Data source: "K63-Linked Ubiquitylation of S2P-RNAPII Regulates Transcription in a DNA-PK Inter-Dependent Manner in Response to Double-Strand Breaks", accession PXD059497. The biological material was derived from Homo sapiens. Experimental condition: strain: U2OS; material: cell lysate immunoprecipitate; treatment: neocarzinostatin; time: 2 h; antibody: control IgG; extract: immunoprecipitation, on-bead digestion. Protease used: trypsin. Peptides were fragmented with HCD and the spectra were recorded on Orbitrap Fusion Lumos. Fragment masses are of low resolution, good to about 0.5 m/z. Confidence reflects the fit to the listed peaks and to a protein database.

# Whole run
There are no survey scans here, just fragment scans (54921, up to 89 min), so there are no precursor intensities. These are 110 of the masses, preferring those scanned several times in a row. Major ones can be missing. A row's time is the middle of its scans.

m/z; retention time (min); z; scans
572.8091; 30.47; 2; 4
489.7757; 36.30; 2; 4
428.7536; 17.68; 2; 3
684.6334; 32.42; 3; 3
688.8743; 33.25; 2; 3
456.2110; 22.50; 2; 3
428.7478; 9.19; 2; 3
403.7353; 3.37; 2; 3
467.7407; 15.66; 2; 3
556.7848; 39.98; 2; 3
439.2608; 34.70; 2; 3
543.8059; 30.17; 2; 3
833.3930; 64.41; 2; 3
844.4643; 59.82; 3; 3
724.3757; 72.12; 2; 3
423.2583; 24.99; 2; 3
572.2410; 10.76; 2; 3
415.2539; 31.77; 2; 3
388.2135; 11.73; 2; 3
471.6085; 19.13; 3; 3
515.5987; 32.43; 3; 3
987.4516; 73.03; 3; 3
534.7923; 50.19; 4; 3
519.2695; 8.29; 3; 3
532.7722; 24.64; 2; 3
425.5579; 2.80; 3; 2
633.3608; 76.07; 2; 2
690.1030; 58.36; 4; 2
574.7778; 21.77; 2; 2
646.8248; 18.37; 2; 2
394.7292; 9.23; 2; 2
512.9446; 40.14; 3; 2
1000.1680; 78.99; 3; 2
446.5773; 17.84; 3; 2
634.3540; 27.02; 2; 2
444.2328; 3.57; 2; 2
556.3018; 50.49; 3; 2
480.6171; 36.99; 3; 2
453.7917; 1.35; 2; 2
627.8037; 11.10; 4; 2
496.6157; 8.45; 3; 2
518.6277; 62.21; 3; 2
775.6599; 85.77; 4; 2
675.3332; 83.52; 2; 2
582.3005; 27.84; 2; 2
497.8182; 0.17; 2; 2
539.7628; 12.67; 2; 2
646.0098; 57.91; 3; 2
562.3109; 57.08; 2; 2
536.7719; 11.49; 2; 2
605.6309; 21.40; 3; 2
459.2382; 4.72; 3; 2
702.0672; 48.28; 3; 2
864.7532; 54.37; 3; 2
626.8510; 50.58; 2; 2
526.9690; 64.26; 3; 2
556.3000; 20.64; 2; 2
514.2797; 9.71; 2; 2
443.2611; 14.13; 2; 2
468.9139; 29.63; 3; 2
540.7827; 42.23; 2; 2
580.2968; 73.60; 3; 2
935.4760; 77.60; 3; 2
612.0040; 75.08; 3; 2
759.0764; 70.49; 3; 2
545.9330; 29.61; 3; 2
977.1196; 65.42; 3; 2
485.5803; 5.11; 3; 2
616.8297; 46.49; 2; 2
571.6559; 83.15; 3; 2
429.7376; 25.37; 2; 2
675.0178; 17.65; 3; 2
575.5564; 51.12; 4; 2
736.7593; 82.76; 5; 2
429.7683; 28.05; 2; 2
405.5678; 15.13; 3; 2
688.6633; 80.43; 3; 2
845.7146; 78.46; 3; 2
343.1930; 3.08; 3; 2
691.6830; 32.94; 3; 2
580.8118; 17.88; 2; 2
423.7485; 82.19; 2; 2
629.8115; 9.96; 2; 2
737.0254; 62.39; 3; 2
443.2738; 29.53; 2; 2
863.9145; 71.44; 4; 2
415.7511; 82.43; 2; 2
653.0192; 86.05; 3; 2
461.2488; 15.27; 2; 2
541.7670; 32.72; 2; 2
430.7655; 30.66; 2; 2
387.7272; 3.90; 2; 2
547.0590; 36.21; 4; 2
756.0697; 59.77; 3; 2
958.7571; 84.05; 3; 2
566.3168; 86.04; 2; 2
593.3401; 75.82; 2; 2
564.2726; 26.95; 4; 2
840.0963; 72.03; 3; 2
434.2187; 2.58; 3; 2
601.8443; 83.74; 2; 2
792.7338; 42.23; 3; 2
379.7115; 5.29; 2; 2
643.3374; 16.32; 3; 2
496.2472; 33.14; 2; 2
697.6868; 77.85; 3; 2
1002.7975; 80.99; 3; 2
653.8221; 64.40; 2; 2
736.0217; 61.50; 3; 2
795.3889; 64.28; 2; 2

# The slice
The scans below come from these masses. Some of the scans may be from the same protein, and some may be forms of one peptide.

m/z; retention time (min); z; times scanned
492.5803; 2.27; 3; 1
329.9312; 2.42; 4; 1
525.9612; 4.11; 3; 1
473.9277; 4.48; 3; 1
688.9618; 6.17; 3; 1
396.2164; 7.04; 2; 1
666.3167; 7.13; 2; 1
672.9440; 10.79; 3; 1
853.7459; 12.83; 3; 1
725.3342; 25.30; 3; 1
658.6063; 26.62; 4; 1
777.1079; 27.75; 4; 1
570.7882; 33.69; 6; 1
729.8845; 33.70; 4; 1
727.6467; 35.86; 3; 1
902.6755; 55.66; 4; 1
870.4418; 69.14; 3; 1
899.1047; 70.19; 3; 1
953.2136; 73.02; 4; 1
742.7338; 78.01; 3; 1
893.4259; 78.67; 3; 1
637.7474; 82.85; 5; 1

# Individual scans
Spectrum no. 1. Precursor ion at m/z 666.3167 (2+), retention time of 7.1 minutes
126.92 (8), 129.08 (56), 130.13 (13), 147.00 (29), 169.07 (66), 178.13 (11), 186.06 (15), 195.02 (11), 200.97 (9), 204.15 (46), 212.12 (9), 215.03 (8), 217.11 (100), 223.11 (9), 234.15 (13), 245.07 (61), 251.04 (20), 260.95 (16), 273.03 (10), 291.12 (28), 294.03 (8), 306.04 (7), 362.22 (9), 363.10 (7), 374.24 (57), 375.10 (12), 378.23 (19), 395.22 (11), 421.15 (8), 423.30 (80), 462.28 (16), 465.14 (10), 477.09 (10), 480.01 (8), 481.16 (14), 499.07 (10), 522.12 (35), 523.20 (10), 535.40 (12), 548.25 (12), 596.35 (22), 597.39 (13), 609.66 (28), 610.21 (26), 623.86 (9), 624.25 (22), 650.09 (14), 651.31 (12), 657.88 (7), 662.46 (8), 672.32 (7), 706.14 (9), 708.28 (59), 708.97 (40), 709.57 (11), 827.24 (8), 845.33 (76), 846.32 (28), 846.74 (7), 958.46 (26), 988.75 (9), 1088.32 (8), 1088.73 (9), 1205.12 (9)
Proposed sequence: LMELHGEGSSSGK
Certainty: 0.99
Fragment assignments: 217.11: a2 | 423.30: y9++ | 845.33: y9 | 245.07: b2 | 708.28: y8 | 374.24: b3 | 129.08: y1-H2O | 204.15: y2 | 522.12: y6 | 147.00: y1 | 609.66: y12++ | 846.32: y9 iso1 | 291.12: y3 | 958.46: y10 | 596.35: a5 | 624.25: b5 | 378.23: y4 | 186.06: y2-H2O | 535.40: y11-H2O++ | 375.10: b3 iso1 | 465.14: y5 | 523.20: y6 iso1 | 480.01: y10++

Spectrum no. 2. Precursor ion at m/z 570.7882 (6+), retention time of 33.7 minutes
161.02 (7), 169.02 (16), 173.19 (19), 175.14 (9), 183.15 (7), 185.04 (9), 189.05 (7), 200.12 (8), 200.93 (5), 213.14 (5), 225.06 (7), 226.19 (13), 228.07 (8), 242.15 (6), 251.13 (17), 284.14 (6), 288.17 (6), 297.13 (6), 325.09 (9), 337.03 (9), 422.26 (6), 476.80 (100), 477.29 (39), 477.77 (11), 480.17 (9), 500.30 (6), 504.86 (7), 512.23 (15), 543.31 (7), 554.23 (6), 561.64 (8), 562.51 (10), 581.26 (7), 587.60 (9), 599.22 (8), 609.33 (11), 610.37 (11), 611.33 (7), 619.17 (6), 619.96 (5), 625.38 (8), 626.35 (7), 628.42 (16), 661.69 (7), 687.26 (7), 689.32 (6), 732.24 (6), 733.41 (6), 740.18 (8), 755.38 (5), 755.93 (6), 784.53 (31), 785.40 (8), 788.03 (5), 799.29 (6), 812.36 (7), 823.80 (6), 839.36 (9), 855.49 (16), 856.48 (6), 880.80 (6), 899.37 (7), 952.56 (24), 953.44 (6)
Proposed sequence: LGGLHFPKEQPQQTVIADHSLSASHMETTMK selected as M+1
Certainty: 0.90
Fragment assignments: 609.33: y5 | 480.17: y4 | 625.38: b6 | 228.07: b3 | 740.18: y6 | 200.12: a3

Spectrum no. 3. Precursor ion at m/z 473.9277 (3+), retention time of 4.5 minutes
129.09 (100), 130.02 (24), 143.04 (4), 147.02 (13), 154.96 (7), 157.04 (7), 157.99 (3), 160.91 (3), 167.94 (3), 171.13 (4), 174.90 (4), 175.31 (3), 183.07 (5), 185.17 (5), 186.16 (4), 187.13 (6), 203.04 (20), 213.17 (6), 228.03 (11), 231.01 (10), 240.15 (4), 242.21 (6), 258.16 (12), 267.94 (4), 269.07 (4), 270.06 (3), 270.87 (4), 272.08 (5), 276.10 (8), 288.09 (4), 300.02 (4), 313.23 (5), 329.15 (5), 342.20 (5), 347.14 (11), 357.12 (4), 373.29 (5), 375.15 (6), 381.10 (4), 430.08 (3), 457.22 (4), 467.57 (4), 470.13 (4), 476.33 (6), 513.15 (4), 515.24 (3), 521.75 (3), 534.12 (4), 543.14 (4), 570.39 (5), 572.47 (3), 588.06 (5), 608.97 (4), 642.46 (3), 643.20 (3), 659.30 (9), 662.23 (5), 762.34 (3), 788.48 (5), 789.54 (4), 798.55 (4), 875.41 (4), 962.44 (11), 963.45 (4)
Proposed sequence: VKTESSEALKAEK
Certainty: 0.99
Fragment assignments: 129.09: y1-H2O | 147.02: y1 | 258.16: y2-H2O | 347.14: y3 | 962.44: y9 | 228.03: b2 | 659.30: y6 | 276.10: y2 | 788.48: y7 | 963.45: y9 iso1 | 875.41: y8 | 457.22: y4-H2O | 381.10: b7++

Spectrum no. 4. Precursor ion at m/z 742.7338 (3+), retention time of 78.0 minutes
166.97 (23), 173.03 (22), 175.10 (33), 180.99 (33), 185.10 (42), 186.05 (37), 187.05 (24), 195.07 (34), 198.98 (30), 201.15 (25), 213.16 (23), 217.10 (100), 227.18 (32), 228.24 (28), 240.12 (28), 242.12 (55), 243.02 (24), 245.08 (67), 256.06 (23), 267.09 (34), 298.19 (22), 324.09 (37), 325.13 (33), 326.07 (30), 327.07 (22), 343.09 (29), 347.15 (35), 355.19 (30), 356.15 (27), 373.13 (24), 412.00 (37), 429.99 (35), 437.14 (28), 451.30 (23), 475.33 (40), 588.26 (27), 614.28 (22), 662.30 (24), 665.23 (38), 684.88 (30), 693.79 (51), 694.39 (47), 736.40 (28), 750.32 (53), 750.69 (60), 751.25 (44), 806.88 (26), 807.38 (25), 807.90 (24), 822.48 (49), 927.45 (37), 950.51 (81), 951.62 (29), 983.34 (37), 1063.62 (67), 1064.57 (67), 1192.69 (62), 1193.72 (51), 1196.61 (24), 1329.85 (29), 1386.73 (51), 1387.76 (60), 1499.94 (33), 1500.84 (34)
Proposed sequence: DEQGALLLGHELQSFLKTAR
Certainty: 0.99
Fragment assignments: 217.10: a2 | 950.51: y8 | 1063.62: y9 | 245.08: b2 | 1192.69: y10 | 750.69: y13++ | 1386.73: y12 | 1193.72: y10 iso1 | 693.79: y12++ | 822.48: y7 | 475.33: y4 | 665.23: y11++ | 927.45: y17++ | 347.15: y3 | 1500.84: y13 iso1 | 1499.94: y13 | 175.10: y1 | 684.88: b19+++ or y12-H2O++ | 1329.85: y11 | 951.62: y8 iso1 | 806.88: y14++ | 373.13: b3 | 614.28: b6

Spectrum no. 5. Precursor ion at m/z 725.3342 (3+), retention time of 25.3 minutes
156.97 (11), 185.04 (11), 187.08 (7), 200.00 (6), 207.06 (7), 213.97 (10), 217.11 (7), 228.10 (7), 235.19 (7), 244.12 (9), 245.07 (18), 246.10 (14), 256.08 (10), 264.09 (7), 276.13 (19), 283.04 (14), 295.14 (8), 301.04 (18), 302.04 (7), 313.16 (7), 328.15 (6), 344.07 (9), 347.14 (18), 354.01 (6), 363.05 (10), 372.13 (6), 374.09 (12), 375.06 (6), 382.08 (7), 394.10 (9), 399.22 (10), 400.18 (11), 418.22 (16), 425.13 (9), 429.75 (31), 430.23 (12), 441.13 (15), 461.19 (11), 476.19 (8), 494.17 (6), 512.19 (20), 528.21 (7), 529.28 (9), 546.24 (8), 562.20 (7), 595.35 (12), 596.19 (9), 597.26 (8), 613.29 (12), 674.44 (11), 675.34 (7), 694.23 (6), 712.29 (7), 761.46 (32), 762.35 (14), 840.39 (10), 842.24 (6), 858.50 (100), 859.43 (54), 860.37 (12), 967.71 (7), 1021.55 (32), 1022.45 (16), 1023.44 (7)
Proposed sequence: GSSSVDEESFQYPSQQATVK
Certainty: 0.90
Fragment assignments: 858.50: y8 | 859.43: y8 iso1 | 761.46: y7 | 1021.55: y9 | 429.75: y8++ | 347.14: y3 | 301.04: b4-H2O | 418.22: b5 or y4 | 1022.45: y9 iso1 | 762.35: y7 iso1 | 400.18: b5-H2O or y4-H2O | 674.44: y6 | 529.28: y5-NH3 | 546.24: y5 | 228.10: y2-H2O

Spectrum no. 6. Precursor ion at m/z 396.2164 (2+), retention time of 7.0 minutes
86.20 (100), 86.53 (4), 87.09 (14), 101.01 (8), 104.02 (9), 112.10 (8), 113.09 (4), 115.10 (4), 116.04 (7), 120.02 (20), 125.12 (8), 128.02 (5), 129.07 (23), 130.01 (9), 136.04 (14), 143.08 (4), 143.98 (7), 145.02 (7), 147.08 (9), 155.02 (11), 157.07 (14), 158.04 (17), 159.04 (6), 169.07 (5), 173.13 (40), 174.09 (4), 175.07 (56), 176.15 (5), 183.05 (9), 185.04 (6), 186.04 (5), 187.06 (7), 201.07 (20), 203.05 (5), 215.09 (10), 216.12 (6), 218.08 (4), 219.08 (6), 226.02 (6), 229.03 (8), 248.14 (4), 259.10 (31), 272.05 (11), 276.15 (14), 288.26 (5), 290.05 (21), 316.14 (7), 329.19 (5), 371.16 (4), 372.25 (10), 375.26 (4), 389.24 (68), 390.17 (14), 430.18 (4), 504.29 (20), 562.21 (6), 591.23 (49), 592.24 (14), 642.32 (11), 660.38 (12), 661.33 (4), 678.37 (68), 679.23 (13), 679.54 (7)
Proposed sequence: LSSDLTR
Certainty: 0.90
Fragment assignments: 389.24: y3 | 678.37: y6 | 175.07: y1 | 591.23: y5 | 173.13: a2 | 259.10: y2-NH3 | 201.07: b2 | 504.29: y4 | 158.04: y1-NH3 | 592.24: y5 iso1 | 276.15: y2 | 390.17: y3 iso1 | 157.07: y1-H2O | 679.23: y6 iso1 | 372.25: y3-NH3 | 183.05: b2-H2O | 288.26: b3 | 371.16: y3-H2O

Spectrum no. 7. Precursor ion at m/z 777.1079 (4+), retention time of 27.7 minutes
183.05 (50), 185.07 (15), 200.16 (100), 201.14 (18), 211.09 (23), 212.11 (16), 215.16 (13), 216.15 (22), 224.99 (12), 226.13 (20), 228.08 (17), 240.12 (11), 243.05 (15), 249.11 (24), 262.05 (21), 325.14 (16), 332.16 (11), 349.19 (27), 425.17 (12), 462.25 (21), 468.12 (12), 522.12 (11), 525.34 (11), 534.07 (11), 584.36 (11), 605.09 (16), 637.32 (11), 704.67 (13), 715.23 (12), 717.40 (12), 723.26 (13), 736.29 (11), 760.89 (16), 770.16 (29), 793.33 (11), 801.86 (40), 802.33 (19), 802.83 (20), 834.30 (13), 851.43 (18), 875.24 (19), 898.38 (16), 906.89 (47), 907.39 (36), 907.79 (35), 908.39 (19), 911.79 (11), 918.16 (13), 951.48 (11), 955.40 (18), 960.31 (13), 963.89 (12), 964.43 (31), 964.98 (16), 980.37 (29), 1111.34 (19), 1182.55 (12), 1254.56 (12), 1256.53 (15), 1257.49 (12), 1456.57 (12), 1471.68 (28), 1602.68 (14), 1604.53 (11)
Proposed sequence: NLKETMC[Carbamidomethyl]SSKNPIMSQC[Carbamidomethyl]FDRSELSDK
Certainty: 0.99
Fragment assignments: 200.16: a2 | 906.89: y15++ | 801.86: y13++ | 964.43: b8 | 1471.68: y12 | 349.19: y3 | 211.09: b2-NH3 | 262.05: y2 | 462.25: y4 | 228.08: b2 | 605.09: y15+++ | 1256.53: y10 | 243.05: b4++ | 1602.68: y13 | 834.30: y7 | 960.31: y24+++ | 1257.49: y10 iso1 | 963.89: y16++ | 717.40: b6 | 736.29: y12++ | 332.16: y3-NH3

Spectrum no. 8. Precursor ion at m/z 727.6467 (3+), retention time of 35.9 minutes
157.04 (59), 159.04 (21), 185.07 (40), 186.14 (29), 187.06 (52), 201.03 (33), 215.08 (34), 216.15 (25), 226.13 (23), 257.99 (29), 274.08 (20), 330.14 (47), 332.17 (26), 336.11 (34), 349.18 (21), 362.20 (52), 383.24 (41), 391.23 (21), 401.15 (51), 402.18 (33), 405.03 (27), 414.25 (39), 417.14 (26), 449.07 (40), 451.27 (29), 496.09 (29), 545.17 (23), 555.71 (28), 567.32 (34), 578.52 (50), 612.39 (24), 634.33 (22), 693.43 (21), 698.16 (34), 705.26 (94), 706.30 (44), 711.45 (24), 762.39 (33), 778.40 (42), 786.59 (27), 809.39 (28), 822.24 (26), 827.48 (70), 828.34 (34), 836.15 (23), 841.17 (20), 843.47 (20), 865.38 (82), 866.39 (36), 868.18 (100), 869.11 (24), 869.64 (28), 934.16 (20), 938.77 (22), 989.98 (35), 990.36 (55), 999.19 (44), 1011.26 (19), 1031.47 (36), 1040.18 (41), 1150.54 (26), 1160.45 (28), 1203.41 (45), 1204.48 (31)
Proposed sequence: HSSDDYYYGDISSLESSQK
Certainty: 0.99
Fragment assignments: 868.18: b7 | 705.26: b6 | 865.38: y8 | 157.04: b3++ | 362.20: y3 | 1203.41: b10 | 706.30: b6 iso1 | 778.40: y7 | 1031.47: b8 | 866.39: y8 iso1 | 1204.48: b10 iso1 | 1150.54: y11 | 869.11: b7 iso1 | 545.17: b9++ | 693.43: b12-H2O++

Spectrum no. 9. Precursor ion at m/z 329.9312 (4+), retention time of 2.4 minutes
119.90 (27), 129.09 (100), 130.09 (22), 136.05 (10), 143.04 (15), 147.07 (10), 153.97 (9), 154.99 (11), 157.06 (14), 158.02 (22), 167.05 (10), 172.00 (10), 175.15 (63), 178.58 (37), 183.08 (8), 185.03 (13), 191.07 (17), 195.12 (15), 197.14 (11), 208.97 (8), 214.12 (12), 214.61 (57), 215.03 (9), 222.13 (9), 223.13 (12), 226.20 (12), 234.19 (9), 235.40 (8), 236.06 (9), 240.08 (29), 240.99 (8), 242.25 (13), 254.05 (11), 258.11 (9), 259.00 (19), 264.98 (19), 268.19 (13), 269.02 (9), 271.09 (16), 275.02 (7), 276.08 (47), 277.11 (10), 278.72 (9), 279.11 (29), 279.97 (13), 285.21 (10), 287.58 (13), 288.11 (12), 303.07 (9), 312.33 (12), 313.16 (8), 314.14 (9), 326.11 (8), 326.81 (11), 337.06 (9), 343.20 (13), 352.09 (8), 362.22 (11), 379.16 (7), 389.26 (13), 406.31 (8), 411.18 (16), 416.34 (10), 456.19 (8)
Proposed sequence: RRDEKNELTR
Certainty: 0.99
Fragment assignments: 129.09: a1 | 175.15: y1 | 214.61: b3++ | 276.08: y2 | 343.20: b5++ | 389.26: y3

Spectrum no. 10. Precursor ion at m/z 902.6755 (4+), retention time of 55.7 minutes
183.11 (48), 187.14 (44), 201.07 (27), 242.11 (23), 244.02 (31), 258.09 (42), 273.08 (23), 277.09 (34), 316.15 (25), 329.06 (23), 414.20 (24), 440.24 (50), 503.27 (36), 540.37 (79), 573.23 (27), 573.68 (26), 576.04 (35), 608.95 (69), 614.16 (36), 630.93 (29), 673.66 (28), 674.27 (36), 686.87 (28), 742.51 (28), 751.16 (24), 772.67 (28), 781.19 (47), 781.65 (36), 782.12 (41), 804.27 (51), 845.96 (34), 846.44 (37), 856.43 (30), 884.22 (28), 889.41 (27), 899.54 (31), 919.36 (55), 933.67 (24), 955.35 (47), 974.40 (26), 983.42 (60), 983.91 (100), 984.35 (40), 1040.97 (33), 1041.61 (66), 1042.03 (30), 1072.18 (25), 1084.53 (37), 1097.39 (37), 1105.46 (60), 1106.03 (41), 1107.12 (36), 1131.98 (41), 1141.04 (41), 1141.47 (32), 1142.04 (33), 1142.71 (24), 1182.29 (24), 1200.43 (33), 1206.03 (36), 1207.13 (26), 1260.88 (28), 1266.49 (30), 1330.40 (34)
Proposed sequence: IKGSSPGIQDTLEAEDGAFETDEAPEDRILSC[Carbamidomethyl]R selected as M+1
Certainty: 0.70
Alternatives: IKGSSPGIQ[Deamidated]DTLEAEDGAFETDEAPEDRILSC[Carbamidomethyl]R 0.15
Either deamidation, or the instrument picked a heavier isotope.
Fragment assignments (best match): 983.91: y17++ | 608.95: y10++ | 1105.46: y19++ | 919.36: y7 | 804.27: y6 | 955.35: y16++ | 1141.04: y20++ | 1084.53: b11 | 1206.03: y21++ | 845.96: y14++ | 1040.97: y18++ | 573.23: y9++ | 974.40: y17-H2O++ | 242.11: b2

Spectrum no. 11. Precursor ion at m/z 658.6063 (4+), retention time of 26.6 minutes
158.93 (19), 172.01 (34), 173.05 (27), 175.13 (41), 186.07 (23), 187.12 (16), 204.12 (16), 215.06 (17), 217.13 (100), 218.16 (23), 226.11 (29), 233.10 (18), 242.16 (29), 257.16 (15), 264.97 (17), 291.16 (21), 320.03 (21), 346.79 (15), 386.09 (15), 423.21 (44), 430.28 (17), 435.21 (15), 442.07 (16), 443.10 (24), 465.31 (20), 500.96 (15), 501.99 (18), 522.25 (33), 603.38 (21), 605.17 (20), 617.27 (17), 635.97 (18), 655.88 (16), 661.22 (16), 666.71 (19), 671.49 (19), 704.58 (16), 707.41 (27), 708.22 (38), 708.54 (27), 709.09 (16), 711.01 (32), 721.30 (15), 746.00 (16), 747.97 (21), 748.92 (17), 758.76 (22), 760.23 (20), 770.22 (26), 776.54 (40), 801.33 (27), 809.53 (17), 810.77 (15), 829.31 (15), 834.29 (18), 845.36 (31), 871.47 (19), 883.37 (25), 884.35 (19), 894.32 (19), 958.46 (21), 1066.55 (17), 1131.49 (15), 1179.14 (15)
Relative to scan 1, this peptide measures about 1299.78 Da heavier. Recurring here: scan 1's y2, y3, y5, y6, y8, y9, y9++ and y10.
Proposed sequence: MLKKPKFELGKLMELHGEGSSSGK
Certainty: 0.99
Fragment assignments: 217.13: a2 | 423.21: y9++ | 708.22: y8 | 522.25: y6 | 711.01: y20+++ | 845.36: y9 | 707.41: b12++ | 186.07: y2-H2O | 758.76: y15++ | 958.46: y10 | 291.16: y3 | 465.31: y5 | 894.32: b15++ | 501.99: b8++ | 233.10: y5++ | 204.12: y2

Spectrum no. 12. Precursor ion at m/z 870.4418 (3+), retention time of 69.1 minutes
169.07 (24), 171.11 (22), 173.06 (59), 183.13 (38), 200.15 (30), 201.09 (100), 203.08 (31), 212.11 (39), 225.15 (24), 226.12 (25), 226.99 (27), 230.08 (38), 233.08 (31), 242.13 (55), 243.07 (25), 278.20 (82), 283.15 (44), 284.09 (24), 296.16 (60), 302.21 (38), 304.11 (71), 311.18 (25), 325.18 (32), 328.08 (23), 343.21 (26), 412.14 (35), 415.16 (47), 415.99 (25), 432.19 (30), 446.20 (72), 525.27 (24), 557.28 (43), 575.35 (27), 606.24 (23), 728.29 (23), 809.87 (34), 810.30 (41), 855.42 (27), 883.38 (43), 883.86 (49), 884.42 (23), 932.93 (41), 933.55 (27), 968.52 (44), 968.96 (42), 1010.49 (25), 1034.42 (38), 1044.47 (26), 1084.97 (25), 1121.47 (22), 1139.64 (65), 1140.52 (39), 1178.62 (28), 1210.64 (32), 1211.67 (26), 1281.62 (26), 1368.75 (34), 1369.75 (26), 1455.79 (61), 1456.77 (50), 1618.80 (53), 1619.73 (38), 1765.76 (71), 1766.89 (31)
Proposed sequence: LSLQTMAVFYSSAAPRPVDEPAMK
Certainty: 0.99
Fragment assignments: 201.09: b2 | 278.20: y2 | 446.20: y4 | 1765.76: y16 | 1139.64: y10 | 1455.79: y14 | 296.16: b3-H2O | 173.06: a2 | 1618.80: y15 | 1456.77: y14 iso1 | 883.86: y16++ | 968.52: y18++ | 932.93: y17++ | 810.30: y15++ | 1140.52: y10 iso1 | 183.13: b2-H2O | 1619.73: y15 iso1 | 1034.42: y19++ | 1368.75: y13 | 1210.64: y11 | 1766.89: y16 iso1 | 575.35: y5 | 1281.62: y12 | 1369.75: y13 iso1 | 1211.67: y11 iso1 | 1084.97: y20++ | 525.27: b5-H2O | 606.24: y11++ | 728.29: y14++ or b7-NH3

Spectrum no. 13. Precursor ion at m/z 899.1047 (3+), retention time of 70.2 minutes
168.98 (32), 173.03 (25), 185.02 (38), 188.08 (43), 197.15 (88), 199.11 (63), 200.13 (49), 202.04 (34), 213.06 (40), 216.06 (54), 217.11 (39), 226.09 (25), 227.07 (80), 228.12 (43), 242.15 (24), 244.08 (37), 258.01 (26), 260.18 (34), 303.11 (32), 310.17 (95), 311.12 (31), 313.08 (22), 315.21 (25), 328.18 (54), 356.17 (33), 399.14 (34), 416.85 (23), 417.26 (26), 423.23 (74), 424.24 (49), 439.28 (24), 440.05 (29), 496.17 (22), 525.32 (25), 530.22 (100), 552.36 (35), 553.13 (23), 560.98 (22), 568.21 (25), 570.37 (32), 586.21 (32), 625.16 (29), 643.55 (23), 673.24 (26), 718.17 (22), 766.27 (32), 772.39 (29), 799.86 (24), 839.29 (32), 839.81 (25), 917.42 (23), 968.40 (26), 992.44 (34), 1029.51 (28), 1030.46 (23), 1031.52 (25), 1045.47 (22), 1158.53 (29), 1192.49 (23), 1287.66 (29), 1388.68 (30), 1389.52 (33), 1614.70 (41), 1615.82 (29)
Proposed sequence: NTSNIPVILEPETEESENEFYIK
Certainty: 0.99
Fragment assignments: 530.22: b5 | 423.23: y3 | 216.06: b2 | 188.08: a2 | 1614.70: y13 | 552.36: y4-H2O | 260.18: y2 | 399.14: b4-H2O | 839.29: b8 | 570.37: y4 | 303.11: b3 | 1388.68: y11 | 1615.82: y13 iso1 | 1287.66: y10 | 1158.53: y9 | 1029.51: y8 | 417.26: b4 | 242.15: y2-H2O

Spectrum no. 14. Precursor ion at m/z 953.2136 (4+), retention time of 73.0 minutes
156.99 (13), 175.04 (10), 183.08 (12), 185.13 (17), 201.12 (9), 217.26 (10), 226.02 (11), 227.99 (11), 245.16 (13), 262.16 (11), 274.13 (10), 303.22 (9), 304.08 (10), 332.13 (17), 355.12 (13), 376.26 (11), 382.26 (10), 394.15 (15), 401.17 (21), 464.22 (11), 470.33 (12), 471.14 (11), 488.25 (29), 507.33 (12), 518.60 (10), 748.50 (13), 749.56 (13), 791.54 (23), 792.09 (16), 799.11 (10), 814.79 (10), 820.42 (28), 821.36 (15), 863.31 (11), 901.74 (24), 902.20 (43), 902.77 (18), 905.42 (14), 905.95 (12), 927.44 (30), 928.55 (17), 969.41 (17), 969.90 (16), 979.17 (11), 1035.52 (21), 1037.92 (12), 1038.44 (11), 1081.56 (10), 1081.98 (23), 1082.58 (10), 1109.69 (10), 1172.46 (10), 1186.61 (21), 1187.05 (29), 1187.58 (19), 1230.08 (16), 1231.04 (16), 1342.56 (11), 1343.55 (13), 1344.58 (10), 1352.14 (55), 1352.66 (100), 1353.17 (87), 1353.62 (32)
Proposed sequence: SPSTDIFDMIPFSPISHQSSMPTRN[Deamidated]GTQPPPVPSR
Certainty: 0.85
Fragment assignments: 1352.66: y25++ | 902.20: y25+++ | 1187.05: y22++ | 488.25: b5 | 1081.98: y20++ | 791.54: y22+++ | 1035.52: y10 | 969.41: y18++ | 185.13: b2 | 1230.08: y23++ | 905.42: y17++ | 156.99: a2 or y1-H2O | 749.56: y7 | 355.12: b4-H2O | 748.50: b7 | 1037.92: y19++ | 863.31: b8 | 262.16: y2 | 175.04: y1 | 518.60: y10++

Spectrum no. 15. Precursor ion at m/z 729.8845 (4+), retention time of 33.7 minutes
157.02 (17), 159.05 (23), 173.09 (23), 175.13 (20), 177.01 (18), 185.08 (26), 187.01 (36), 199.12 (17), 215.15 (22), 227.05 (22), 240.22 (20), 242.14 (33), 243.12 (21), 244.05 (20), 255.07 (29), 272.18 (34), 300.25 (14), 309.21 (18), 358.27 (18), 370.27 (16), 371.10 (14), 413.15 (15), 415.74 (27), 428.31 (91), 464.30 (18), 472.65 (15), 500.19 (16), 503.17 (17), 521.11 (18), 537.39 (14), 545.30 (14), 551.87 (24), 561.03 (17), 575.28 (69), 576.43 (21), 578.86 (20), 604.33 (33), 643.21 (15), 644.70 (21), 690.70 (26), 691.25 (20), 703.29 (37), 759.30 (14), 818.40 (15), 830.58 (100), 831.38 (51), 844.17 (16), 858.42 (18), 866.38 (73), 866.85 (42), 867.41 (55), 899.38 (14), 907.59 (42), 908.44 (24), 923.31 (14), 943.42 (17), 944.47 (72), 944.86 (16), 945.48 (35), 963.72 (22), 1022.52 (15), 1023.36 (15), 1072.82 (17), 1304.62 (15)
Proposed sequence: unassigned

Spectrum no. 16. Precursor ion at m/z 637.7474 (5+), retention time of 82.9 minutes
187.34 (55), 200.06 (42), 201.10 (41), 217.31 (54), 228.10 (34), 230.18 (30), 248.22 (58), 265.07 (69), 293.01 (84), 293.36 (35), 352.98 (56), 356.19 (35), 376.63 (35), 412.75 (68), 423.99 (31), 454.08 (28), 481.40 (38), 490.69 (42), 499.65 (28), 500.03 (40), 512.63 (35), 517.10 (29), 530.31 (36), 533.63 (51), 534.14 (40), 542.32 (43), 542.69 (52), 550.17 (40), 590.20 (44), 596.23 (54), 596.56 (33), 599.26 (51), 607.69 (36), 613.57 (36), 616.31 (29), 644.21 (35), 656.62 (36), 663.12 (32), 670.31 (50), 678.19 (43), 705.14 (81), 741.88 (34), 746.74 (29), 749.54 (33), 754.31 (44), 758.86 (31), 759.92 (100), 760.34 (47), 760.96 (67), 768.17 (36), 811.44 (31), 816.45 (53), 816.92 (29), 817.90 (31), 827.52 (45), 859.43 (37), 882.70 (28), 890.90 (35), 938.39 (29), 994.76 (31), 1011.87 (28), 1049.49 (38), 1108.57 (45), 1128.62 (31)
Proposed sequence: QKVDAYHLQLQNLLYEVMHLQKEITK selected as M+2
Certainty: 0.95
Fragment assignments: 248.22: y2 | 816.45: y13++ | 542.32: b5 | 859.43: y7 | 356.19: b3 | 663.12: b11++ or y16+++ | 230.18: y2-H2O | 938.39: b8-NH3 | 746.74: y6 | 454.08: b4-NH3

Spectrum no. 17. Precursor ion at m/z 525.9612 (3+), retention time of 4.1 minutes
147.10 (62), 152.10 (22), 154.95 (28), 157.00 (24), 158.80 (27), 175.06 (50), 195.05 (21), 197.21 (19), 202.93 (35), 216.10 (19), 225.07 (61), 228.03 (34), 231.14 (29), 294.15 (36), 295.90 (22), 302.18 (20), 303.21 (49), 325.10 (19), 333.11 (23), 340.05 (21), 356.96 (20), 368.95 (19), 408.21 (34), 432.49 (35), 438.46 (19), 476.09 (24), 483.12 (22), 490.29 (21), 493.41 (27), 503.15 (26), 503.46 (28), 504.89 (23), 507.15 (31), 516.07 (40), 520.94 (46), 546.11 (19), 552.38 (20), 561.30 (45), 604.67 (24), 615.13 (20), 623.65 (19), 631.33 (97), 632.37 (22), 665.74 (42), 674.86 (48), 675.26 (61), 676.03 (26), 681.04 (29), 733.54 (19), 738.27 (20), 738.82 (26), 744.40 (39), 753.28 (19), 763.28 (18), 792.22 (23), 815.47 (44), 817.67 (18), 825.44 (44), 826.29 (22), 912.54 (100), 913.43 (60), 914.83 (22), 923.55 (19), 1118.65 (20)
Relative to scan 3, this peptide measures about 156.10 Da heavier. Recurring here: scan 3's b2. Shifted by that mass: scan 3's y1 to 303.21 (y2 here), y3 to 503.15 (y4 here), y6 to 815.47 (y7 here), y9 to 1118.65 (y10 here).
Proposed sequence: VKTESSEALKAEKR
Certainty: 0.99
Fragment assignments: 631.33: y5 | 675.26: y12++ | 175.06: y1 | 303.21: y2 | 815.47: y7 | 516.07: y9++ | 744.40: y6 | 408.21: y7++ | 228.03: b2 | 738.82: y13++ | 503.15: y4 | 152.10: y2++ | 1118.65: y10

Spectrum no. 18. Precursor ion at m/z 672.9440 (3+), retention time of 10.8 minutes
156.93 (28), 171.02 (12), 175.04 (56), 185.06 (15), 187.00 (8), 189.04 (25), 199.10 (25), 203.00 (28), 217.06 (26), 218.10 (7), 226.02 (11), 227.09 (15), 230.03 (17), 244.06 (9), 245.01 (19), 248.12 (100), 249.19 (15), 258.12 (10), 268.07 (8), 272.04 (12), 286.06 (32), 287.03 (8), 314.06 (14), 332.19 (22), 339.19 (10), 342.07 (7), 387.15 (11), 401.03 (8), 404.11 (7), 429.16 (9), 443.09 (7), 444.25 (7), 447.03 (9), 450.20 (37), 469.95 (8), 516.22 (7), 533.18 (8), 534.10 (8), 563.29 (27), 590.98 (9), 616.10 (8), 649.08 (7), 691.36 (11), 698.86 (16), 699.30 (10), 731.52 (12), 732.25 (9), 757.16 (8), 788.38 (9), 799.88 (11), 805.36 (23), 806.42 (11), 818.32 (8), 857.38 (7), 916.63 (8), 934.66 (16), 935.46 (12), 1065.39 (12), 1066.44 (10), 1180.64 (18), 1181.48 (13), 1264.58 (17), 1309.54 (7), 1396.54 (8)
Proposed sequence: SSEDSDSEDMENKISDTK
Certainty: 0.99
Fragment assignments: 248.12: y2 | 175.04: b2 | 450.20: y4 | 286.06: b3-H2O | 563.29: y5 | 805.36: y7 | 1180.64: y10 | 230.03: y2-H2O | 698.86: y12++ | 1181.48: y10 iso1 | 1065.39: y9 or b10-H2O | 799.88: y14++ | 691.36: y6 | 806.42: y7 iso1 | 590.98: y10++ | 788.38: y7-NH3 | 1396.54: y12 | 401.03: b4-H2O | 857.38: y15++ | 1309.54: y11

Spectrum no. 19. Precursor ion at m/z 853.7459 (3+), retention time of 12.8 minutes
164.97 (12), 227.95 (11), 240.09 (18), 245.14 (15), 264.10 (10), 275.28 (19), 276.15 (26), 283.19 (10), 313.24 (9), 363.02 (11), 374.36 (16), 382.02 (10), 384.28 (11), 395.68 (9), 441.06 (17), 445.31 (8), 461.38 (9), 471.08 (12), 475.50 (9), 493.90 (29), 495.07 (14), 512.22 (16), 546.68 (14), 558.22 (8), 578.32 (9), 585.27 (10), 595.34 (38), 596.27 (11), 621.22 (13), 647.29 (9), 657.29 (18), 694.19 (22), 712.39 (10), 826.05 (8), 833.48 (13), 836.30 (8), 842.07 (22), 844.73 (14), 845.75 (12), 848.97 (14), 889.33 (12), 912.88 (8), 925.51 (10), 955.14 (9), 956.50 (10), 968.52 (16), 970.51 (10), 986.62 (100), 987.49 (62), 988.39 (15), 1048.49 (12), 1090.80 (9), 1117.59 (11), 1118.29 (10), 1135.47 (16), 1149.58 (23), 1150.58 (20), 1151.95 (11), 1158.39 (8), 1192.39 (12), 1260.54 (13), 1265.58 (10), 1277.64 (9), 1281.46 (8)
Proposed sequence: EKGSSSVDEESFQYPSQQATVKK
Certainty: 0.99
Fragment assignments: 986.62: y9 | 987.49: y9 iso1 | 493.90: y9++ | 1149.58: y10 | 1150.58: y10 iso1 | 275.28: y2 | 374.36: y3 | 1135.47: b11 | 245.14: b5++ | 1048.49: b10 | 384.28: b4-H2O | 475.50: y4 | 1277.64: y11 | 445.31: y8++

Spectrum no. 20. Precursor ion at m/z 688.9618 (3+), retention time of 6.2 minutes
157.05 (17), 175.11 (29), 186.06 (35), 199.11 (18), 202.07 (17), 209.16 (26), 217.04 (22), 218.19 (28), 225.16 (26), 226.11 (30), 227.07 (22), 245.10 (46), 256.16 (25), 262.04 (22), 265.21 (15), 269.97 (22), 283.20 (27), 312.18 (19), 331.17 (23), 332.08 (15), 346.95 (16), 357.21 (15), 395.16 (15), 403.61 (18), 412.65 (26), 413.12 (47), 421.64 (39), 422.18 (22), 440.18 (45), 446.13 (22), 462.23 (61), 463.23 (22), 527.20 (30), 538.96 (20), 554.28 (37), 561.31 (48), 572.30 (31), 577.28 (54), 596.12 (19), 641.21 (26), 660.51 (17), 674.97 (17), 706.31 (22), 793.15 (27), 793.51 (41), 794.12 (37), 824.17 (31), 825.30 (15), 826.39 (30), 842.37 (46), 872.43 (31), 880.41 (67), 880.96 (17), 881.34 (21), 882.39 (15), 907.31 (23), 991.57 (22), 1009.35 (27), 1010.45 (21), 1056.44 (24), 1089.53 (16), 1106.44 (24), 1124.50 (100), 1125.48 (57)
Proposed sequence: HSSQNSNSVDESSEDSLSR
Certainty: 0.99
Fragment assignments: 1124.50: y10 | 880.41: y8 | 462.23: y4 | 1125.48: y10 iso1 | 577.28: y5 | 245.10: y2-NH3 | 842.37: b8 | 440.18: b4 | 793.51: y7 | 421.64: b8++ | 554.28: b5 | 175.11: y1 | 1009.35: y9 | 641.21: b6 | 225.16: b2 | 1056.44: b10 | 1106.44: y10-H2O | 262.04: y2 | 706.31: y6 | 463.23: y4 iso1 | 1010.45: y9 iso1 | 312.18: b3 | 157.05: b3++ or y1-H2O | 357.21: y3-H2O

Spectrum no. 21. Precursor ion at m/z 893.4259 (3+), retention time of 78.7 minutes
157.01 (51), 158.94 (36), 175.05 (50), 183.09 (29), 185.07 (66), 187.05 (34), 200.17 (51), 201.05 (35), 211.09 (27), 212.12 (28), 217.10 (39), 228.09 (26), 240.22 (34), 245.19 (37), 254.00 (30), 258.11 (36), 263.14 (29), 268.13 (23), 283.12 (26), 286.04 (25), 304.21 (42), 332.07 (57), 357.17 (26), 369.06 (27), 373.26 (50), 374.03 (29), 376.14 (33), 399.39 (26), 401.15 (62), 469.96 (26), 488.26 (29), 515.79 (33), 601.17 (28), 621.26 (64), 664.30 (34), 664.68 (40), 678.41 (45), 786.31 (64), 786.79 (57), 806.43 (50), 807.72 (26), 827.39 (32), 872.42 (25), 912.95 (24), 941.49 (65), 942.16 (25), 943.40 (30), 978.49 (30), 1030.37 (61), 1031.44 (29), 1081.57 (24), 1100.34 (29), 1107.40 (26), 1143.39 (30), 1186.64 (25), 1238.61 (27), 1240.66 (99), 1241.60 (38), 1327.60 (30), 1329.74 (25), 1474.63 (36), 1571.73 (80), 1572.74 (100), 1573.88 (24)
Against scan 14, this peptide measures about 1131.57 Da lighter. The peaks in common include that scan's b2, b5 and y1. Moved by the same mass, divided by the ion's charge: scan 14's y20++ to 515.79 (y9++ here), y23++ to 664.68 (y12++ here).
Proposed sequence: SPSTDIFDMIPFSPISHQSSMPTR
Certainty: 0.99
Fragment assignments: 1240.66: y11 | 1571.73: y14 | 185.07: b2 | 786.31: y14++ | 1030.37: y9 | 157.01: a2 | 806.43: y7 | 373.26: y3 | 175.05: y1 | 678.41: y6 | 664.68: y12++ | 1241.60: y11 iso1 | 1474.63: y13 | 515.79: y9++ | 943.40: y8 | 1143.39: y10 | 1327.60: y12 | 488.26: b5 | 1031.44: y9 iso1 | 601.17: b6 | 1238.61: y22-H2O++ | 1107.40: b10 | 1186.64: b11-H2O

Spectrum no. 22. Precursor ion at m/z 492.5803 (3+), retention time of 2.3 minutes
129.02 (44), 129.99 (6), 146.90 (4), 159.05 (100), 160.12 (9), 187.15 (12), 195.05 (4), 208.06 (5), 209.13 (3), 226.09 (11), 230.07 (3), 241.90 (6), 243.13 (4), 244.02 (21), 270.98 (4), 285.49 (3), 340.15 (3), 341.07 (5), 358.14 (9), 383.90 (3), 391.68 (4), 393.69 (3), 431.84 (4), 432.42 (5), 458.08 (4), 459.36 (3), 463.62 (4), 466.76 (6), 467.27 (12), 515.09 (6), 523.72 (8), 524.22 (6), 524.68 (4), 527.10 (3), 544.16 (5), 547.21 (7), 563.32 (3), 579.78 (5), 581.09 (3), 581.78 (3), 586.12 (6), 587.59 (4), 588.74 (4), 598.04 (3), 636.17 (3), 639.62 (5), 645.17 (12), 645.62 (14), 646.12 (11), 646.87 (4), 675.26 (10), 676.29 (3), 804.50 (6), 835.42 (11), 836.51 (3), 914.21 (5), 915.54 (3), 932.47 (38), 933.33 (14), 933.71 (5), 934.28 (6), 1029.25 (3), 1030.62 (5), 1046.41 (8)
Proposed sequence: SVDKNPC[Carbamidomethyl]KDREK
Certainty: 0.99
Fragment assignments: 159.05: a2 | 129.02: y1-H2O | 932.47: y7 | 933.33: y7 iso1 | 645.62: y10++ | 187.15: b2 | 835.42: y6 | 675.26: y5 | 523.72: y8++ | 1046.41: y8 | 547.21: y4 | 466.76: y7++ | 544.16: b5 | 676.29: y5 iso1 | 836.51: y6 iso1

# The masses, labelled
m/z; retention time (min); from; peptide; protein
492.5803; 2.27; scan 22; SVDKNPC[Carbamidomethyl]KDREK; RBBP6
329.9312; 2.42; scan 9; RRDEKNELTR; RBBP6
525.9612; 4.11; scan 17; VKTESSEALKAEKR; MAP1A
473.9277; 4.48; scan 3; VKTESSEALKAEK; MAP1A
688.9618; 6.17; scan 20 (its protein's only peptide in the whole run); HSSQNSNSVDESSEDSLSR; ANKRD26 (rests on one peptide)
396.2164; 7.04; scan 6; LSSDLTR; -
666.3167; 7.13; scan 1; LMELHGEGSSSGK; RPS3A
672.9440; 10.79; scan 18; SSEDSDSEDMENKISDTK; DDX10
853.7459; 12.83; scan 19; EKGSSSVDEESFQYPSQQATVKK; HMGXB4
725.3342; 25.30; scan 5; GSSSVDEESFQYPSQQATVK; HMGXB4
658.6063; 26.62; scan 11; MLKKPKFELGKLMELHGEGSSSGK; RPS3A
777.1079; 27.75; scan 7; NLKETMC[Carbamidomethyl]SSKNPIMSQC[Carbamidomethyl]FDRSELSDK; MYO1C
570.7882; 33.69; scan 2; LGGLHFPKEQPQQTVIADHSLSASHMETTMK selected as M+1; THOC5
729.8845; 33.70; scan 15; unknown; -
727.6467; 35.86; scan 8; HSSDDYYYGDISSLESSQK; HMGXB4
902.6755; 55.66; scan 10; IKGSSPGIQDTLEAEDGAFETDEAPEDRILSC[Carbamidomethyl]R selected as M+1 (uncertain); WDR3
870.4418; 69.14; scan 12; LSLQTMAVFYSSAAPRPVDEPAMK; MED16
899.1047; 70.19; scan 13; NTSNIPVILEPETEESENEFYIK; MIS18BP1
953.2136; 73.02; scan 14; SPSTDIFDMIPFSPISHQSSMPTRN[Deamidated]GTQPPPVPSR; GULP1
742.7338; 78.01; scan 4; DEQGALLLGHELQSFLKTAR; HMGXB4
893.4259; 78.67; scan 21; SPSTDIFDMIPFSPISHQSSMPTR; GULP1
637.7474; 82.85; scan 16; QKVDAYHLQLQNLLYEVMHLQKEITK selected as M+2; THOC5

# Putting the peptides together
- Scans 1 and 11: 2 peptides of Small ribosomal subunit protein eS1 (RPS3A, P61247). These scans cover residues 217-240 of its 264 residues.
- Scans 2 and 16: 2 peptides of THO complex subunit 5 (THOC5, Q13769). These scans cover residues 121-146 and 447-477 of its 683 residues.
- Scans 3 and 17: 2 peptides of Microtubule-associated protein 1A (MAP1A, P78559). These scans cover residues 380-393 of its 2803 residues.
- Scans 4, 5, 8 and 19: 4 peptides of HMG domain-containing protein 4 (HMGXB4, Q9UGU5). These scans cover residues 78-96, 200-222 and 230-249 of its 601 residues.
- Scans 9 and 22: 2 peptides of E3 ubiquitin-protein ligase RBBP6 (RBBP6, Q7Z6E9). These scans cover residues 1487-1496 and 1560-1571 of its 1792 residues.
- Scans 14 and 21: 2 peptides of PTB domain-containing engulfment adapter protein 1 (GULP1, Q9UBP9). These scans cover residues 211-245 of its 304 residues.